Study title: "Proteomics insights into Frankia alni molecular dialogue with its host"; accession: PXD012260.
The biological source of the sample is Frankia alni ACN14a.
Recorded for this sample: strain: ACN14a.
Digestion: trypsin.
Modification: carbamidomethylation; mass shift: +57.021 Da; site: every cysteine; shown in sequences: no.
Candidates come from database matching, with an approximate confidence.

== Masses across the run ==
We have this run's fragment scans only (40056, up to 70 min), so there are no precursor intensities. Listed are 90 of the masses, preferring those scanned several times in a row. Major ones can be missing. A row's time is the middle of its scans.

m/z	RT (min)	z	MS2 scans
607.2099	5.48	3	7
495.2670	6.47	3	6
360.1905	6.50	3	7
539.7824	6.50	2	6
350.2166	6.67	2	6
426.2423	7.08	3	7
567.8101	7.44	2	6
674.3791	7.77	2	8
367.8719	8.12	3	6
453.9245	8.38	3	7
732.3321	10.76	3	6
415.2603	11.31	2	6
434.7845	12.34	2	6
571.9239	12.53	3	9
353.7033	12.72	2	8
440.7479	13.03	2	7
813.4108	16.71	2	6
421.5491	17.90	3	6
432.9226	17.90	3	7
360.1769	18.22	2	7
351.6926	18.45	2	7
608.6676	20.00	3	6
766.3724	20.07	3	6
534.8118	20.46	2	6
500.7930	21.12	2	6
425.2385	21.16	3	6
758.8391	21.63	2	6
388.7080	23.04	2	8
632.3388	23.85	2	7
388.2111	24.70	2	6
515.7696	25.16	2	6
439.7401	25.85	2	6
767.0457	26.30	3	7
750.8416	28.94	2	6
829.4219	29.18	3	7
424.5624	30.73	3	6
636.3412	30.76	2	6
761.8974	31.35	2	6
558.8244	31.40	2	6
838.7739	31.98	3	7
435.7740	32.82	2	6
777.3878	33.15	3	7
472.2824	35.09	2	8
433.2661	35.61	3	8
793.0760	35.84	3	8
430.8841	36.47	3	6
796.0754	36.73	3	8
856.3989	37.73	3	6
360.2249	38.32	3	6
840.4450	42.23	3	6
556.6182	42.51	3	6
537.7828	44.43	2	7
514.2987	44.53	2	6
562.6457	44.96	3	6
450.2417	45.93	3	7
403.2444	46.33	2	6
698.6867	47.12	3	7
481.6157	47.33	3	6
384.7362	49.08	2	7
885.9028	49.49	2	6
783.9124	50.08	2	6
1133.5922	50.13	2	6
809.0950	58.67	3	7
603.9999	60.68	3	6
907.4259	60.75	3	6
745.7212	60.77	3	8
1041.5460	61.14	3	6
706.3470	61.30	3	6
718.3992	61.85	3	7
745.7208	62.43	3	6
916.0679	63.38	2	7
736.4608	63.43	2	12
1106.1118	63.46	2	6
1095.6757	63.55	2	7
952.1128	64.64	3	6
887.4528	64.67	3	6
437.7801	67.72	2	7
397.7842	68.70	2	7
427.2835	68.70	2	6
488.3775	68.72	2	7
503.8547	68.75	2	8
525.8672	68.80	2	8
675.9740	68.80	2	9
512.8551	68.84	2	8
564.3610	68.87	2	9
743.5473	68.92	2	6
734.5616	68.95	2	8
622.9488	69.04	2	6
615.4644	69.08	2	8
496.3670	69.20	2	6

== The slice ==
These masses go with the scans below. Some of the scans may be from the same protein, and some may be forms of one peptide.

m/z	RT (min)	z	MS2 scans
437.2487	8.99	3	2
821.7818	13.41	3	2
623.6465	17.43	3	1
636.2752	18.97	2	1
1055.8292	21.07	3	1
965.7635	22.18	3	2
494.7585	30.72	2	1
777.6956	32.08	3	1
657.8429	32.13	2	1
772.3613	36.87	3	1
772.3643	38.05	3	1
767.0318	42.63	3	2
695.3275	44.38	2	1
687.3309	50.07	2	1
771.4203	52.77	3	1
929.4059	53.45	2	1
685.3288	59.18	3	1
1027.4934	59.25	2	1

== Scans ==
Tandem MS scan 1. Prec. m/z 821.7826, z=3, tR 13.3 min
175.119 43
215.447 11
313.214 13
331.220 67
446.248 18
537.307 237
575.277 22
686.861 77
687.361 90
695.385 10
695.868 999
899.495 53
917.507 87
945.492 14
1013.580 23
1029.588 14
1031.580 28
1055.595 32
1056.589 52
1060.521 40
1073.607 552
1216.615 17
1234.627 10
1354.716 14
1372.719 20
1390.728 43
Proposed sequence: no reliable match

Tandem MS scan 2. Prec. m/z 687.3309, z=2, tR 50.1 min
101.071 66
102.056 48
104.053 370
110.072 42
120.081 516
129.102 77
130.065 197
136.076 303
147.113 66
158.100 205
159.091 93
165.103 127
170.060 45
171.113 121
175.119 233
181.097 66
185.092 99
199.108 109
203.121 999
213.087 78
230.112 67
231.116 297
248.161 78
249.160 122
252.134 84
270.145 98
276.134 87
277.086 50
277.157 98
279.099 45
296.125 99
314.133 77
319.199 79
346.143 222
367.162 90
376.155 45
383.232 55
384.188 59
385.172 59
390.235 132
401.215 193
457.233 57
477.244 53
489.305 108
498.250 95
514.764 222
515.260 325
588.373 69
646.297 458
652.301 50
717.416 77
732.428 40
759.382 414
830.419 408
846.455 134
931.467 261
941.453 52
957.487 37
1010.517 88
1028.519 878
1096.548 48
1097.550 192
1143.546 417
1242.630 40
Proposed sequence: MVDPTALMNPER
Probability correct: 0.99
What each peak is:
- imm. E, 102.06
- imm. M, 104.05
- int. PT-CO, 171.11
- y1, 175.12
- int. PT-H2O, 181.10
- int. DP-CO, 185.09
- int. PT, 199.11
- a2, 203.12
- int. DP, 213.09
- b2, 231.12
- int. PTA-H2O, 252.13
- int. PTA, 270.15
- int. DPT-H2O, 296.13
- int. DPT, 314.13
- b3, 346.14
- int. PTAL, 383.23
- y3-NH3, 384.19
- int. DPTA, 385.17
- y3, 401.22
- y8-H2O++, 457.23
- y9++, 514.76
- y4, 515.26
- y5, 646.30
- y6, 759.38
- y7, 830.42
- y8, 931.47
- y9-H2O, 1010.52
- y9, 1028.52
- y10, 1143.55

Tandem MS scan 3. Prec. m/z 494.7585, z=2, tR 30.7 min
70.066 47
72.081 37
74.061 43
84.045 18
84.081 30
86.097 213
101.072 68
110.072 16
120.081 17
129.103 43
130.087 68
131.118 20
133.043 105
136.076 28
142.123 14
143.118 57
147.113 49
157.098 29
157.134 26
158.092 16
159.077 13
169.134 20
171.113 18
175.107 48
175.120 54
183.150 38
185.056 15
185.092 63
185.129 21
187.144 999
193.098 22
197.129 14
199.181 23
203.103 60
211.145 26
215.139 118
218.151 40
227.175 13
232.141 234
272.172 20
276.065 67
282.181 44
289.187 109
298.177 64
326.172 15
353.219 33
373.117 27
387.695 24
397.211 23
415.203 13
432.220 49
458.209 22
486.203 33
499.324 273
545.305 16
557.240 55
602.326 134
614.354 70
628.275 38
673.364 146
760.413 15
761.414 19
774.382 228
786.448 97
Proposed sequence: TLCDPIAAK
Probability correct: 0.99
What each peak is:
- imm. P, 70.07
- a1, 74.06
- imm. K-NH3, 84.08
- imm. L/I, 86.10
- y1-H2O, 129.10
- y1-NH3, 130.09
- imm. C(cam), 133.04
- y1, 147.11
- int. IA-CO, 157.13
- int. PI-CO, 183.15
- int. IA, 185.13
- a2, 187.14
- b2-H2O, 197.13
- int. PI, 211.15
- b2, 215.14
- y2, 218.15
- int. CD, 276.07
- int. PIA, 282.18
- y3, 289.19
- int. DPI, 326.17
- int. PIAA, 353.22
- int. CDP, 373.12
- y7++, 387.70
- int. DPIA, 397.21
- int. LCDP, 486.20
- y5, 499.32
- y6, 614.35
- y7, 774.38
Probably mixed in: TTLAGLGAER, 2+, precursor 494.78. Ions: y1 175.12, b2 203.10, y4 432.22, y5 545.31, y6 602.33, y7 673.36, y8 786.45

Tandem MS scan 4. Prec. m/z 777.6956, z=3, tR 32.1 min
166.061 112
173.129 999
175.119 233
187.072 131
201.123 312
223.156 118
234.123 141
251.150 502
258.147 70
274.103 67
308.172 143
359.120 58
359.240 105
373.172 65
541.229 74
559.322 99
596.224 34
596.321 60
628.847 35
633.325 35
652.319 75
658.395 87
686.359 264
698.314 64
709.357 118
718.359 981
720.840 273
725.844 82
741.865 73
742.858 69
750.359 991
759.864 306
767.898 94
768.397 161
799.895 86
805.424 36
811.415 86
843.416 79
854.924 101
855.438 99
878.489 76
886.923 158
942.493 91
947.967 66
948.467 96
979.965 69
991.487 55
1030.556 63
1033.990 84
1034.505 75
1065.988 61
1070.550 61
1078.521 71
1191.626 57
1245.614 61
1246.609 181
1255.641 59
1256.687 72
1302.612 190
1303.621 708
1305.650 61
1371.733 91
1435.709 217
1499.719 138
Proposed sequence: SLGDGESSVPM[Oxidation]GQQHM[Oxidation]VAEALR
Probability correct: 0.99
What each peak is:
- a2, 173.13
- y1, 175.12
- b2, 201.12
- b3, 258.15
- int. GES, 274.10
- int. GDGE, 359.12
- y3, 359.24
- b4, 373.17
- b6-H2O, 541.23
- y5, 559.32
- y6, 658.40
- y13-CH4SO++, 718.36
- y13++, 750.36
- y14-CH4SO++, 767.90
- y14-CH4SO++ 13C, 768.40
- y14++, 799.90
- y7, 805.42
- y15-CH4SO++, 811.42
- y15++, 843.42
- y8-CH4SO, 878.49
- y16++, 886.92
- y8, 942.49
- y18-CH4SO++, 947.97
- y18-CH4SO++ 13C, 948.47
- y18++, 979.97
- y20-CH4SO++, 1033.99
- y20++, 1065.99
- y9, 1070.55
- y11-CH4SO, 1191.63
- y11, 1255.64
- y13, 1499.72

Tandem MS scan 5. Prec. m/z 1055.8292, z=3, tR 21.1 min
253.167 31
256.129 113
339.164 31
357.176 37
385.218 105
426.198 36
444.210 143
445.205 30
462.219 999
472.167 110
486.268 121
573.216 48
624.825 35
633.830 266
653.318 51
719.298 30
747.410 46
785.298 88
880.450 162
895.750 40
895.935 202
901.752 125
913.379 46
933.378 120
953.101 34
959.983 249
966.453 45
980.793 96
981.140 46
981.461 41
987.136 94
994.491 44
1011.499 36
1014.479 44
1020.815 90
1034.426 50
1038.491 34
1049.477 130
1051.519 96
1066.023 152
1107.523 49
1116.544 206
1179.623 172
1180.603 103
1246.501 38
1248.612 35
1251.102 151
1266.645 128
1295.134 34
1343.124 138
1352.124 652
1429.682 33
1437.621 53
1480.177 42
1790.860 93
Proposed sequence: LRDTPPAEGGGKSPGGPTDKPDTPGDSDPGTTS with an M+1 precursor
Probability correct: 0.90
What each peak is:
- b2-NH3, 253.17
- int. GPT, 256.13
- int. PGTT, 357.18
- b3, 385.22
- y5-H2O, 444.21
- y5, 462.22
- int. PGDSD, 472.17
- b4, 486.27
- b13-H2O++, 624.83
- b13++, 633.83
- b8, 880.45
- b19++, 895.94
- y10, 933.38
- b20++, 959.98
- b10, 994.49
- y11, 1034.43
- prec-H2O+++, 1049.48
- b11, 1051.52
- b22++, 1066.02
- b23++, 1116.54
- b12, 1179.62
- y13, 1246.50
- b26++, 1251.10
- b13, 1266.65
- b28-H2O++, 1343.12
- b28++, 1352.12
- b19, 1790.86

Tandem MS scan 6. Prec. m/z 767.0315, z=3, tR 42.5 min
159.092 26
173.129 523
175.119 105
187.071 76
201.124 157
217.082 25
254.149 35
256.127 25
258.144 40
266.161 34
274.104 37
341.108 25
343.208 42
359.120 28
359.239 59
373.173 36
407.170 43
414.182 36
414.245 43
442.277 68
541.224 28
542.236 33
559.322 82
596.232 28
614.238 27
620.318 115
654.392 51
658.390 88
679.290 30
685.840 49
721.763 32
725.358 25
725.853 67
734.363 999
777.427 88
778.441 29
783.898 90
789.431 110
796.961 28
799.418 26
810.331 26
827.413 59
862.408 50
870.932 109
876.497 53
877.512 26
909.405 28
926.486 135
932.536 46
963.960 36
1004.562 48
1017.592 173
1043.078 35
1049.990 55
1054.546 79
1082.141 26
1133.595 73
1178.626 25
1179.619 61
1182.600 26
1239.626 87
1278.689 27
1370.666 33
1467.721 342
Relative to scan 4, the neutral mass is about 31.99 Da lighter. The peaks in common include that scan's b2, b3, b4, y1, y3, y5 and y6. Moved by the same mass, divided by the ion's charge: scan 4's y13 to 1467.72, y13++ to 734.36, y14++ to 783.90, y15++ to 827.41, y16++ to 870.93.
Proposed sequence: SLGDGESSVPMGQQHMVAEALR
Probability correct: 0.99
What each peak is:
- a2, 173.13
- y1, 175.12
- int. GE, 187.07
- b2, 201.12
- int. ES, 217.08
- b3, 258.14
- int. GES, 274.10
- int. GDGE, 359.12
- y3, 359.24
- b4, 373.17
- int. PMGQ, 414.18
- b6-H2O, 541.22
- int. PMGQQ, 542.24
- y5, 559.32
- y11++, 620.32
- y6, 658.39
- y12++, 685.84
- y13-H2O++, 725.36
- y13-NH3++, 725.85
- y13++, 734.36
- y14++, 783.90
- y7, 789.43
- y15++, 827.41
- y16-NH3++, 862.41
- y16++, 870.93
- y8, 926.49
- y18++, 963.96
- y20++, 1049.99
- y9, 1054.55
- y10, 1182.60
- y11, 1239.63
- y12, 1370.67
- y13, 1467.72
Probably mixed in: GTAGLEQVSYIAPAR, 2+, precursor 766.91. Ions: y3 343.21, y4 414.25, y7 777.43, y8 876.50, y10 1133.60

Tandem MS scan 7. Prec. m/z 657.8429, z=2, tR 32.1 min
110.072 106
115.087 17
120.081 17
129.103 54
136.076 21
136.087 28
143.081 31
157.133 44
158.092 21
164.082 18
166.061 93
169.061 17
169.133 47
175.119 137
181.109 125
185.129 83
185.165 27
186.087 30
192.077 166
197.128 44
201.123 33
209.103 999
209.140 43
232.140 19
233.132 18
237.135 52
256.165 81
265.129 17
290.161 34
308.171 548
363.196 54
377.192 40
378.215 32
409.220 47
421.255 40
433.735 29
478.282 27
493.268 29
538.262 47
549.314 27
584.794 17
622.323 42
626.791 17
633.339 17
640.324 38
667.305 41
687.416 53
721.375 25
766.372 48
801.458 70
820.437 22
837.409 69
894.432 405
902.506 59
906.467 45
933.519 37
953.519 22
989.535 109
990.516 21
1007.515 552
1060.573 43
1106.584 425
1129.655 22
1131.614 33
Proposed sequence: AHVLGAVEEYAR
Probability correct: 0.99
What each peak is:
- imm. H, 110.07
- imm. Y, 136.08
- y1-NH3, 158.09
- y1, 175.12
- a2, 181.11
- b2, 209.10
- int. HV-CO, 209.14
- int. HV, 237.14
- b3-H2O, 290.16
- b3, 308.17
- y3, 409.22
- b4, 421.26
- b5, 478.28
- y4, 538.26
- b6, 549.31
- y11++, 622.32
- y5, 667.31
- y6, 766.37
- y7, 837.41
- y8, 894.43
- b9, 906.47
- y9, 1007.52
- y10, 1106.58

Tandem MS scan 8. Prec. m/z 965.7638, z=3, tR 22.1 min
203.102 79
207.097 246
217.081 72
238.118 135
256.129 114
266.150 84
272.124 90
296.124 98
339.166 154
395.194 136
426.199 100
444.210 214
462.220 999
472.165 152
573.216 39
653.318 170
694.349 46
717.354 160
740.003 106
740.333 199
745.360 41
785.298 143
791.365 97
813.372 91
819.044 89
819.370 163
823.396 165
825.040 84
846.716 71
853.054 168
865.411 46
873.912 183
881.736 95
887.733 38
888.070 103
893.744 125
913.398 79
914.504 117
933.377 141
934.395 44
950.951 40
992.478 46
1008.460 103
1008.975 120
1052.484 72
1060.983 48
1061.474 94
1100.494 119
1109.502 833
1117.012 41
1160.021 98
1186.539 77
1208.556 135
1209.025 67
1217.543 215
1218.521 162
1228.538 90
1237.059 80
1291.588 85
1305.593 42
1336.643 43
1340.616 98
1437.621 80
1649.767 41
Proposed sequence: DTPPAEGGGKSPGGPTDKPDTPGDSDPGTTS
Probability correct: 0.90
What each peak is:
- y2, 207.10
- b2, 217.08
- int. GPT-H2O, 238.12
- int. GPT, 256.13
- int. PPA, 266.15
- b3-H2O, 296.12
- int. PPAE, 395.19
- y5-H2O, 444.21
- y5, 462.22
- int. PGDSD, 472.17
- b15++, 653.32
- b19-NH3++, 865.41
- b19++, 873.91
- y29+++, 893.74
- y10, 933.38
- b25++, 1160.02
- b14, 1208.56
- b26-NH3++, 1209.03
- b26++, 1217.54
- y28++, 1291.59
- b15, 1305.59
- b18, 1649.77

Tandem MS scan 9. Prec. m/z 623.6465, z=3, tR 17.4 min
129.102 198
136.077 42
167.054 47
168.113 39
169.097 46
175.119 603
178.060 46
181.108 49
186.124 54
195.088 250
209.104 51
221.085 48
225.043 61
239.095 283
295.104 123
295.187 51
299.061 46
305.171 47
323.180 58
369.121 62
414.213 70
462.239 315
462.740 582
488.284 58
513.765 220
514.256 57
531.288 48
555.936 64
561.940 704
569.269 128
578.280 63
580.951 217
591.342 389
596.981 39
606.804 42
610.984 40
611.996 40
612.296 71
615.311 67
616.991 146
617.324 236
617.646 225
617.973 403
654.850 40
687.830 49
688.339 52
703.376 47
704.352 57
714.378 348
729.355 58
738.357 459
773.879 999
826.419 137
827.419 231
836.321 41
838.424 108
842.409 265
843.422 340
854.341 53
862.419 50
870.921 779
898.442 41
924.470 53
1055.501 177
Proposed sequence: KGHATYRPDEPELAER
Probability correct: 0.99
What each peak is:
- imm. Y, 136.08
- b2-H2O, 168.11
- b2-NH3, 169.10
- y1, 175.12
- int. HA-CO, 181.11
- b2, 186.12
- int. GH, 195.09
- int. HA, 209.10
- a3, 295.19
- b3-H2O, 305.17
- b3, 323.18
- y4, 488.28
- b9++, 513.77
- y14+++, 561.94
- b10++, 578.28
- y15+++, 580.95
- y5, 617.32
- prec-H2O+++, 617.65
- prec-NH3+++, 617.97
- y11++, 687.83
- y6, 714.38
- y12-H2O++, 729.36
- y12++, 738.36
- y13++, 773.88
- y14++, 842.41
- y7, 843.42
- y15++, 870.92
- y9, 1055.50

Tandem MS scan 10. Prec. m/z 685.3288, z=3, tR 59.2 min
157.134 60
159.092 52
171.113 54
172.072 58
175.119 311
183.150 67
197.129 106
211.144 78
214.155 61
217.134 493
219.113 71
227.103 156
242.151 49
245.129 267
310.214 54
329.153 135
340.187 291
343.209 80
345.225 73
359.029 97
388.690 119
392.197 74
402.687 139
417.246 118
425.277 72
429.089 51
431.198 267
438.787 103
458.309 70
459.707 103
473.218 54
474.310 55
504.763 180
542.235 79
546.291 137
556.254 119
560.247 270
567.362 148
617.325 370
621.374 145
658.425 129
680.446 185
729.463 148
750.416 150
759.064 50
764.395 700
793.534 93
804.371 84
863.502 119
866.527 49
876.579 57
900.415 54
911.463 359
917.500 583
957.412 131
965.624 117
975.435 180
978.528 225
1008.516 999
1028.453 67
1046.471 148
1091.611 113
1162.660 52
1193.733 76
Proposed sequence: SPFGGGGPFGGGAPFFAELER
Probability correct: 0.98
What each peak is:
- int. GGG, 172.07
- y1, 175.12
- int. PF-CO, 217.13
- int. FA, 219.11
- int. PF, 245.13
- int. PFF, 392.20
- y3, 417.25
- int. PFGGGG, 473.22
- y8++, 504.76
- b7-H2O, 542.24
- y4, 546.29
- b7, 560.25
- y5, 617.33
- y6, 764.40
- b9, 804.37
- y7, 911.46
- b12, 975.44
- y8, 1008.52
- b13-H2O, 1028.45
- b13, 1046.47

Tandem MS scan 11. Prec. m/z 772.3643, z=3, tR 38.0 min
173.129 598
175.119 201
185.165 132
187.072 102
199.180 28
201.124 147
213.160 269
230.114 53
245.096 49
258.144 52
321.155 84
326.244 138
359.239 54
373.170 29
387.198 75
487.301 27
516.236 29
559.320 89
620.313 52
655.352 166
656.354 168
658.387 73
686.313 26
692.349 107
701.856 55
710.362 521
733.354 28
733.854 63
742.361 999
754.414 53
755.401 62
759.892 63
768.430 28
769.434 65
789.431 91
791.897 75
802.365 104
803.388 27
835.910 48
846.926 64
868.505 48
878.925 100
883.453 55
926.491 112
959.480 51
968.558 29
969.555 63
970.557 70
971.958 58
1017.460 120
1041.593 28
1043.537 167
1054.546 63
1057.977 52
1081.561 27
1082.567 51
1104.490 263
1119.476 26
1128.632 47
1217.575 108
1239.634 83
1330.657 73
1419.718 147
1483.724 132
Against scan 4, the neutral mass is about 15.99 Da lighter. The peaks in common include that scan's b2, b3, b4, y1, y3, y5 and y6. Shifted by that mass: that scan's y7 to 789.43, y8 to 926.49, y9 to 1054.55, y11 to 1239.63, y13 to 1483.72.
Proposed sequence: SLGDGESSVPM[Oxidation]GQQHMVAEALR
Probability correct: 0.99
What each peak is:
- a2, 173.13
- y1, 175.12
- int. GE, 187.07
- b2, 201.12
- int. PM[Oxidation], 245.10
- b3, 258.14
- y3, 359.24
- b4, 373.17
- y5, 559.32
- y11++, 620.31
- y6, 658.39
- y13-CH4SO++, 710.36
- y13-H2O++, 733.35
- y13-NH3++, 733.85
- y13++, 742.36
- y14-CH4SO++, 759.89
- y7, 789.43
- y14++, 791.90
- y16-CH4SO++, 846.93
- y16++, 878.93
- y8, 926.49
- y18++, 971.96
- y9, 1054.55
- y20++, 1057.98
- y11, 1239.63
- y13-CH4SO, 1419.72
- y13, 1483.72
Probably mixed in: IVLLSSQSAQEPDR, 2+, precursor 771.91. Ions: b2 213.16, b3 326.24, y3 387.20, y7 802.37, y9 1017.46, y10 1104.49, y11 1217.58, y12 1330.66

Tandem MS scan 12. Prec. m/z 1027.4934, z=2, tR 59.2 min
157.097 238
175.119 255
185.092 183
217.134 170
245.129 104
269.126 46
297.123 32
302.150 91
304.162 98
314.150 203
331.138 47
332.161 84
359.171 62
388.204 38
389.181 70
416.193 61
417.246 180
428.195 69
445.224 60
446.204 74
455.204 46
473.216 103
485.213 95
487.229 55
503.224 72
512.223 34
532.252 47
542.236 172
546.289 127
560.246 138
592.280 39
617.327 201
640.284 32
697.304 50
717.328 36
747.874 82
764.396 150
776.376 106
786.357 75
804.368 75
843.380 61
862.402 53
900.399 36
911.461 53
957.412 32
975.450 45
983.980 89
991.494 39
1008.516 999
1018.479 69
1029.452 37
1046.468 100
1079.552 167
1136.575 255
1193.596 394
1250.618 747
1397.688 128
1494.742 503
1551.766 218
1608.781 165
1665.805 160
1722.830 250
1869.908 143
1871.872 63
Same neutral mass as scan 10, in a different charge state and at about the same time. Shared peaks include that scan's b13, y1, y3, y4, y5, y6, y7 and y8.
Proposed sequence: SPFGGGGPFGGGAPFFAELER
Probability correct: 0.99
What each peak is:
- a2, 157.10
- y1, 175.12
- b2, 185.09
- int. PF-CO, 217.13
- int. PF, 245.13
- int. GGGP, 269.13
- int. PFG, 302.15
- y2, 304.16
- b3-H2O, 314.15
- b3, 332.16
- int. PFGG, 359.17
- b4, 389.18
- int. PFGGG, 416.19
- y3, 417.25
- b5-H2O, 428.20
- b5, 446.20
- int. PFGGGG, 473.22
- b6-H2O, 485.21
- int. PFGGGA, 487.23
- b6, 503.22
- a7, 532.25
- b7-H2O, 542.24
- y4, 546.29
- b7, 560.25
- int. PFFAE, 592.28
- y5, 617.33
- y14++, 747.87
- y6, 764.40
- a9, 776.38
- b9-H2O, 786.36
- b9, 804.37
- b10-H2O, 843.38
- b11-H2O, 900.40
- y7, 911.46
- y20++, 983.98
- y8-NH3, 991.49
- y8, 1008.52
- prec-H2O++, 1018.48
- b13, 1046.47
- y9, 1079.55
- y10, 1136.58
- y11, 1193.60
- y12, 1250.62
- y13, 1397.69
- y14, 1494.74
- y15, 1551.77
- y16, 1608.78
- y17, 1665.81
- y18, 1722.83
- y19, 1869.91

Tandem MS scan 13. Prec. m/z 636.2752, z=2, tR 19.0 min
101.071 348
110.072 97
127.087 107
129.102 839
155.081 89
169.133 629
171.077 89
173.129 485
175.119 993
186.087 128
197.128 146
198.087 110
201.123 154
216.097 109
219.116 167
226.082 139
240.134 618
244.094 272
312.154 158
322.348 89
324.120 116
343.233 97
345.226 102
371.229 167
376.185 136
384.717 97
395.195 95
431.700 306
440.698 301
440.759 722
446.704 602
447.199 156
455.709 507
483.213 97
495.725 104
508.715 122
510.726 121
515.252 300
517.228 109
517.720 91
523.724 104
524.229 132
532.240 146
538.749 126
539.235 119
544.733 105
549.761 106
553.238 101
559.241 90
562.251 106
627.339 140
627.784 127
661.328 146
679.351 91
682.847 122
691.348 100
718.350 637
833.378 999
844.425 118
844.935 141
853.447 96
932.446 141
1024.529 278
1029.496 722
Proposed sequence: no peptide assigned
Several fragments fit a peptide of similar m/z: QDPVDGGGSDVAR, 2+, precursor 636.79. Ions: y1 175.12, b2 244.09, y3 345.23, y7 661.33, y8 718.35, y9 833.38, y10 932.45, y11 1029.50

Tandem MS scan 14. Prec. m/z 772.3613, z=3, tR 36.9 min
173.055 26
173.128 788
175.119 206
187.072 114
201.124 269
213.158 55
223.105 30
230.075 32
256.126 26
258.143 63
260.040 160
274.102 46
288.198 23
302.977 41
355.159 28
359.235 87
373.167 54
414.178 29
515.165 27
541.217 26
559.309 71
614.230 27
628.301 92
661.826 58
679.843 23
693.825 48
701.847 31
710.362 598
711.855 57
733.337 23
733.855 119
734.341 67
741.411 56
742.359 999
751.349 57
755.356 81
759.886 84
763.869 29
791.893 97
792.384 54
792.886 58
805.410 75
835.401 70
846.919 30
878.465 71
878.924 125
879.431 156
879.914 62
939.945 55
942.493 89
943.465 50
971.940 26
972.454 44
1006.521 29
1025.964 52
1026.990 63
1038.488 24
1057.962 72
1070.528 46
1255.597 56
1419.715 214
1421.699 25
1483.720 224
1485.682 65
The same precursor as scan 11. A modification may sit on another residue here, which would move the fragments between the two sites. Recurring here: scan 11's y3, y5, y13, y13++, y14++, y16++, y18++ and y20++.
Proposed sequence: SLGDGESSVPMGQQHM[Oxidation]VAEALR
Probability correct: 0.99
What each peak is:
- int. GD, 173.06
- a2, 173.13
- y1, 175.12
- b2, 201.12
- int. GDG, 230.08
- b3, 258.14
- int. GES, 274.10
- y2, 288.20
- b4-H2O, 355.16
- y3, 359.24
- b4, 373.17
- int. PMGQ, 414.18
- b6-H2O, 541.22
- y5, 559.31
- y11++, 628.30
- y12-CH4SO++, 661.83
- y12++, 693.83
- y13-H2O++, 733.34
- y13-NH3++, 733.86
- y13++, 742.36
- y14-CH4SO++, 759.89
- y14++, 791.89
- y7, 805.41
- y15++, 835.40
- y16-CH4SO++, 846.92
- y16++, 878.92
- y16++ 13C, 879.43
- y18-CH4SO++, 939.95
- y8, 942.49
- y17++, 943.47
- y18++, 971.94
- y20++, 1057.96
- y9, 1070.53
- y11, 1255.60
- y13, 1483.72

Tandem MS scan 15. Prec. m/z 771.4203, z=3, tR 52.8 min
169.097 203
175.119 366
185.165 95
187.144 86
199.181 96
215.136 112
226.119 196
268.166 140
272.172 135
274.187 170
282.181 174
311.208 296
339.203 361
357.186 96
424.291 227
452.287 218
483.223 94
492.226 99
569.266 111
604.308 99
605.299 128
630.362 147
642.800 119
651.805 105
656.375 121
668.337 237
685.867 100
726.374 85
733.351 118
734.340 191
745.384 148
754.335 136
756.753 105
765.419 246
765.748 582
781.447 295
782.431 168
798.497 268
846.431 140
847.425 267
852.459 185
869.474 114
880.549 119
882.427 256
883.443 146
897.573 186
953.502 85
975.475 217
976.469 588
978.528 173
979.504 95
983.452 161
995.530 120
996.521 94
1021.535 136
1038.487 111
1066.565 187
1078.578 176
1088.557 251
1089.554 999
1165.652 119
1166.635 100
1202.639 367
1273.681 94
Proposed sequence: RAEGGPGEQTFATLVGLSLRPR
Probability correct: 0.90
What each peak is:
- y1, 175.12
- y2, 272.17
- b3, 357.19
- b10-H2O++, 483.22
- b10++, 492.23
- b13-H2O++, 642.80
- b13++, 651.81
- b8, 754.34
- prec-H2O+++, 765.42
- prec-NH3+++, 765.75
- y7, 798.50
- y8-NH3, 880.55
- y8, 897.57
- y19++, 978.53
- b10, 983.45
- y21++, 1078.58
Probably mixed in: IGPAIIELEATEQR, 2+, precursor 770.42. Ions: b3 268.17, b4 339.20, b5 452.29, y6 733.35, y7 846.43, y8 975.48, y9 1088.56

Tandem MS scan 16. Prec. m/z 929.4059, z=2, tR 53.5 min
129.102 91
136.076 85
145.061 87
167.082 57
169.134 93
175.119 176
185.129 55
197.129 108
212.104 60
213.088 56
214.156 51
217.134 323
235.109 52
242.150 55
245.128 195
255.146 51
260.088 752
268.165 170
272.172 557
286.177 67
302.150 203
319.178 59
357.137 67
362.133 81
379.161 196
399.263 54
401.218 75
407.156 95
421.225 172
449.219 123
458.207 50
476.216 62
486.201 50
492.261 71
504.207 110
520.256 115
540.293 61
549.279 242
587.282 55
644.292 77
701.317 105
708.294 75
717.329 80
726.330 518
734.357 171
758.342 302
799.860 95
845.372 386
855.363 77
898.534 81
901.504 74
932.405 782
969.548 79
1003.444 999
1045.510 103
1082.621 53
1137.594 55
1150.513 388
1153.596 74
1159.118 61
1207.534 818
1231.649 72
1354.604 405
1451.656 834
Proposed sequence: SGDFPFGFASSGGGGEEPR
Probability correct: 0.99
What each peak is:
- b2, 145.06
- y1, 175.12
- int. FP-CO, 217.13
- int. FP, 245.13
- y2-NH3, 255.15
- b3, 260.09
- y2, 272.17
- int. PFG, 302.15
- a4, 379.16
- y3, 401.22
- b4, 407.16
- int. FPFG, 449.22
- a5, 476.22
- b5-H2O, 486.20
- b5, 504.21
- int. PFGFA, 520.26
- y5, 587.28
- y6, 644.29
- y7, 701.32
- b7, 708.29
- y15-H2O++, 717.33
- y15++, 726.33
- y8, 758.34
- y16++, 799.86
- y9, 845.37
- b8, 855.36
- y10, 932.41
- y11, 1003.44
- y12, 1150.51
- y13, 1207.53
- y14, 1354.60
- y15, 1451.66

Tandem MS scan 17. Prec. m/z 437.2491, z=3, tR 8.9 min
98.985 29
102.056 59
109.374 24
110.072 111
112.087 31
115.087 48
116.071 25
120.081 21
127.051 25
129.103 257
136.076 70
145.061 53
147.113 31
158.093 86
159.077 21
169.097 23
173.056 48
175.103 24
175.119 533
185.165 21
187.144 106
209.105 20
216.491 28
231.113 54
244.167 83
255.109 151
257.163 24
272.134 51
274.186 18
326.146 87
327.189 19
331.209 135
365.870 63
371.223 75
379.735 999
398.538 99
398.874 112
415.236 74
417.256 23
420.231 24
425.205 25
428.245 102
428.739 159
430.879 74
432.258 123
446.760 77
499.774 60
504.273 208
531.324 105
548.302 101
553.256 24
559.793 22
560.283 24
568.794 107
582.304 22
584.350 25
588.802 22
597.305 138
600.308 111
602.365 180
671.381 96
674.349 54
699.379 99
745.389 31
Proposed sequence: TLPAAGHPRPHR
Probability correct: 0.25
What each peak is:
- imm. H, 110.07
- imm. R-NH3, 112.09
- y1-NH3, 158.09
- y1, 175.12
- a2, 187.14
- y10+++, 365.87
- y7-NH3++, 420.23
- y7++, 428.74
- b10++, 499.77
- y10++, 548.30
- b11-NH3++, 559.79
- b8, 745.39

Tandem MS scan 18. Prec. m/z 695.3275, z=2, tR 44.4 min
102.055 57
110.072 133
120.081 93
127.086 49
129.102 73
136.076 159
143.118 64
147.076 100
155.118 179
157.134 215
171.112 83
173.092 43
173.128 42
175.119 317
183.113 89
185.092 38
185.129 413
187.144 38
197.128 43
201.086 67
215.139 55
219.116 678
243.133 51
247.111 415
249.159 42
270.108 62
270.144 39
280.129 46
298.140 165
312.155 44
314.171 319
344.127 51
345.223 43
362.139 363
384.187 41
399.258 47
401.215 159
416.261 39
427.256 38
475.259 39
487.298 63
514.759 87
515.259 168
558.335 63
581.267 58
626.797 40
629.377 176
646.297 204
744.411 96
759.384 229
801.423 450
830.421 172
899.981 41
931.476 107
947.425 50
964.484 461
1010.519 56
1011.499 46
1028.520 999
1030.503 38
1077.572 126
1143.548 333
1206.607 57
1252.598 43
Compared with scan 2, the neutral mass is about 15.99 Da heavier. The peaks in common include scan 2's y4, y5, y6, y7, y8, y9, y9++ and y10. Shifted by that mass: scan 2's b2 to 247.11, b3 to 362.14.
Proposed sequence: M[Oxidation]VDPTALMNPER
Probability correct: 0.99
What each peak is:
- imm. E, 102.06
- int. TA, 173.09
- y1, 175.12
- b2-CH4SO, 183.11
- a2, 219.12
- b2, 247.11
- int. PTA, 270.14
- b3-CH4SO, 298.14
- int. VDP, 312.16
- b3-H2O, 344.13
- b3, 362.14
- y3-NH3, 384.19
- y3, 401.22
- y9++, 514.76
- y4, 515.26
- y5, 646.30
- y6, 759.38
- y7, 830.42
- y8, 931.48
- y9-H2O, 1010.52
- y9-NH3, 1011.50
- y9, 1028.52
- y10, 1143.55
Probably mixed in: LAELYGDAAAAGIR, 2+, precursor 695.87. Ions: b2 185.13, b3 314.17, y3 345.22, y4 416.26, b4 427.26, y5 487.30, y6 558.34, y7 629.38, y9 801.42, y10 964.48, y11 1077.57, y12 1206.61

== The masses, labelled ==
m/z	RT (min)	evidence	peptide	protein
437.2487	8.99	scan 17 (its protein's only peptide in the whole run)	TLPAAGHPRPHR (only a guess)	WD-40 repeat protein (Q0RI79), if the peptide is right (rests on one peptide)
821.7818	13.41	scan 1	unknown	-
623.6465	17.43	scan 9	KGHATYRPDEPELAER	DUF2127 domain-containing protein (Q0RD90)
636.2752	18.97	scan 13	unknown	-
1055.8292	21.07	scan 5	LRDTPPAEGGGKSPGGPTDKPDTPGDSDPGTTS with an M+1 precursor	Hydrolase (Q0RD18)
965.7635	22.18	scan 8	DTPPAEGGGKSPGGPTDKPDTPGDSDPGTTS	Hydrolase (Q0RD18)
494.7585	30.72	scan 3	TLCDPIAAK	Hydrolase (Q0RD18)
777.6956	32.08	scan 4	SLGDGESSVPM[Oxidation]GQQHM[Oxidation]VAEALR	Hydrolase (Q0RD18)
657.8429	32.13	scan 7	AHVLGAVEEYAR	Hydrolase (Q0RD18)
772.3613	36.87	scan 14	SLGDGESSVPMGQQHM[Oxidation]VAEALR	Hydrolase (Q0RD18)
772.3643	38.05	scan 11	SLGDGESSVPM[Oxidation]GQQHMVAEALR	Hydrolase (Q0RD18)
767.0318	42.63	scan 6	SLGDGESSVPMGQQHMVAEALR	Hydrolase (Q0RD18)
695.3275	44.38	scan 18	M[Oxidation]VDPTALMNPER	Hydrolase (Q0RD18)
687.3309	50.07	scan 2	MVDPTALMNPER	Hydrolase (Q0RD18)
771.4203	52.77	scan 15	RAEGGPGEQTFATLVGLSLRPR	Hydrolase (Q0RD18)
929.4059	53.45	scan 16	SGDFPFGFASSGGGGEEPR	Hydrolase (Q0RD18)
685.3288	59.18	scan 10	SPFGGGGPFGGGAPFFAELER	Hydrolase (Q0RD18)
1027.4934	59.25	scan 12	SPFGGGGPFGGGAPFFAELER	Hydrolase (Q0RD18)

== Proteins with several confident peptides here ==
- Scans 2, 3, 4, 5, 6, 7, 8, 10, 11, 12, 14, 15, 16 and 18: 9 peptides of Hydrolase (FRAAL6032, Q0RD18). These scans cover residues 2-41, 62-83, 120-128, 262-273, 288-299, 361-382 and 444-476 of its 476 residues.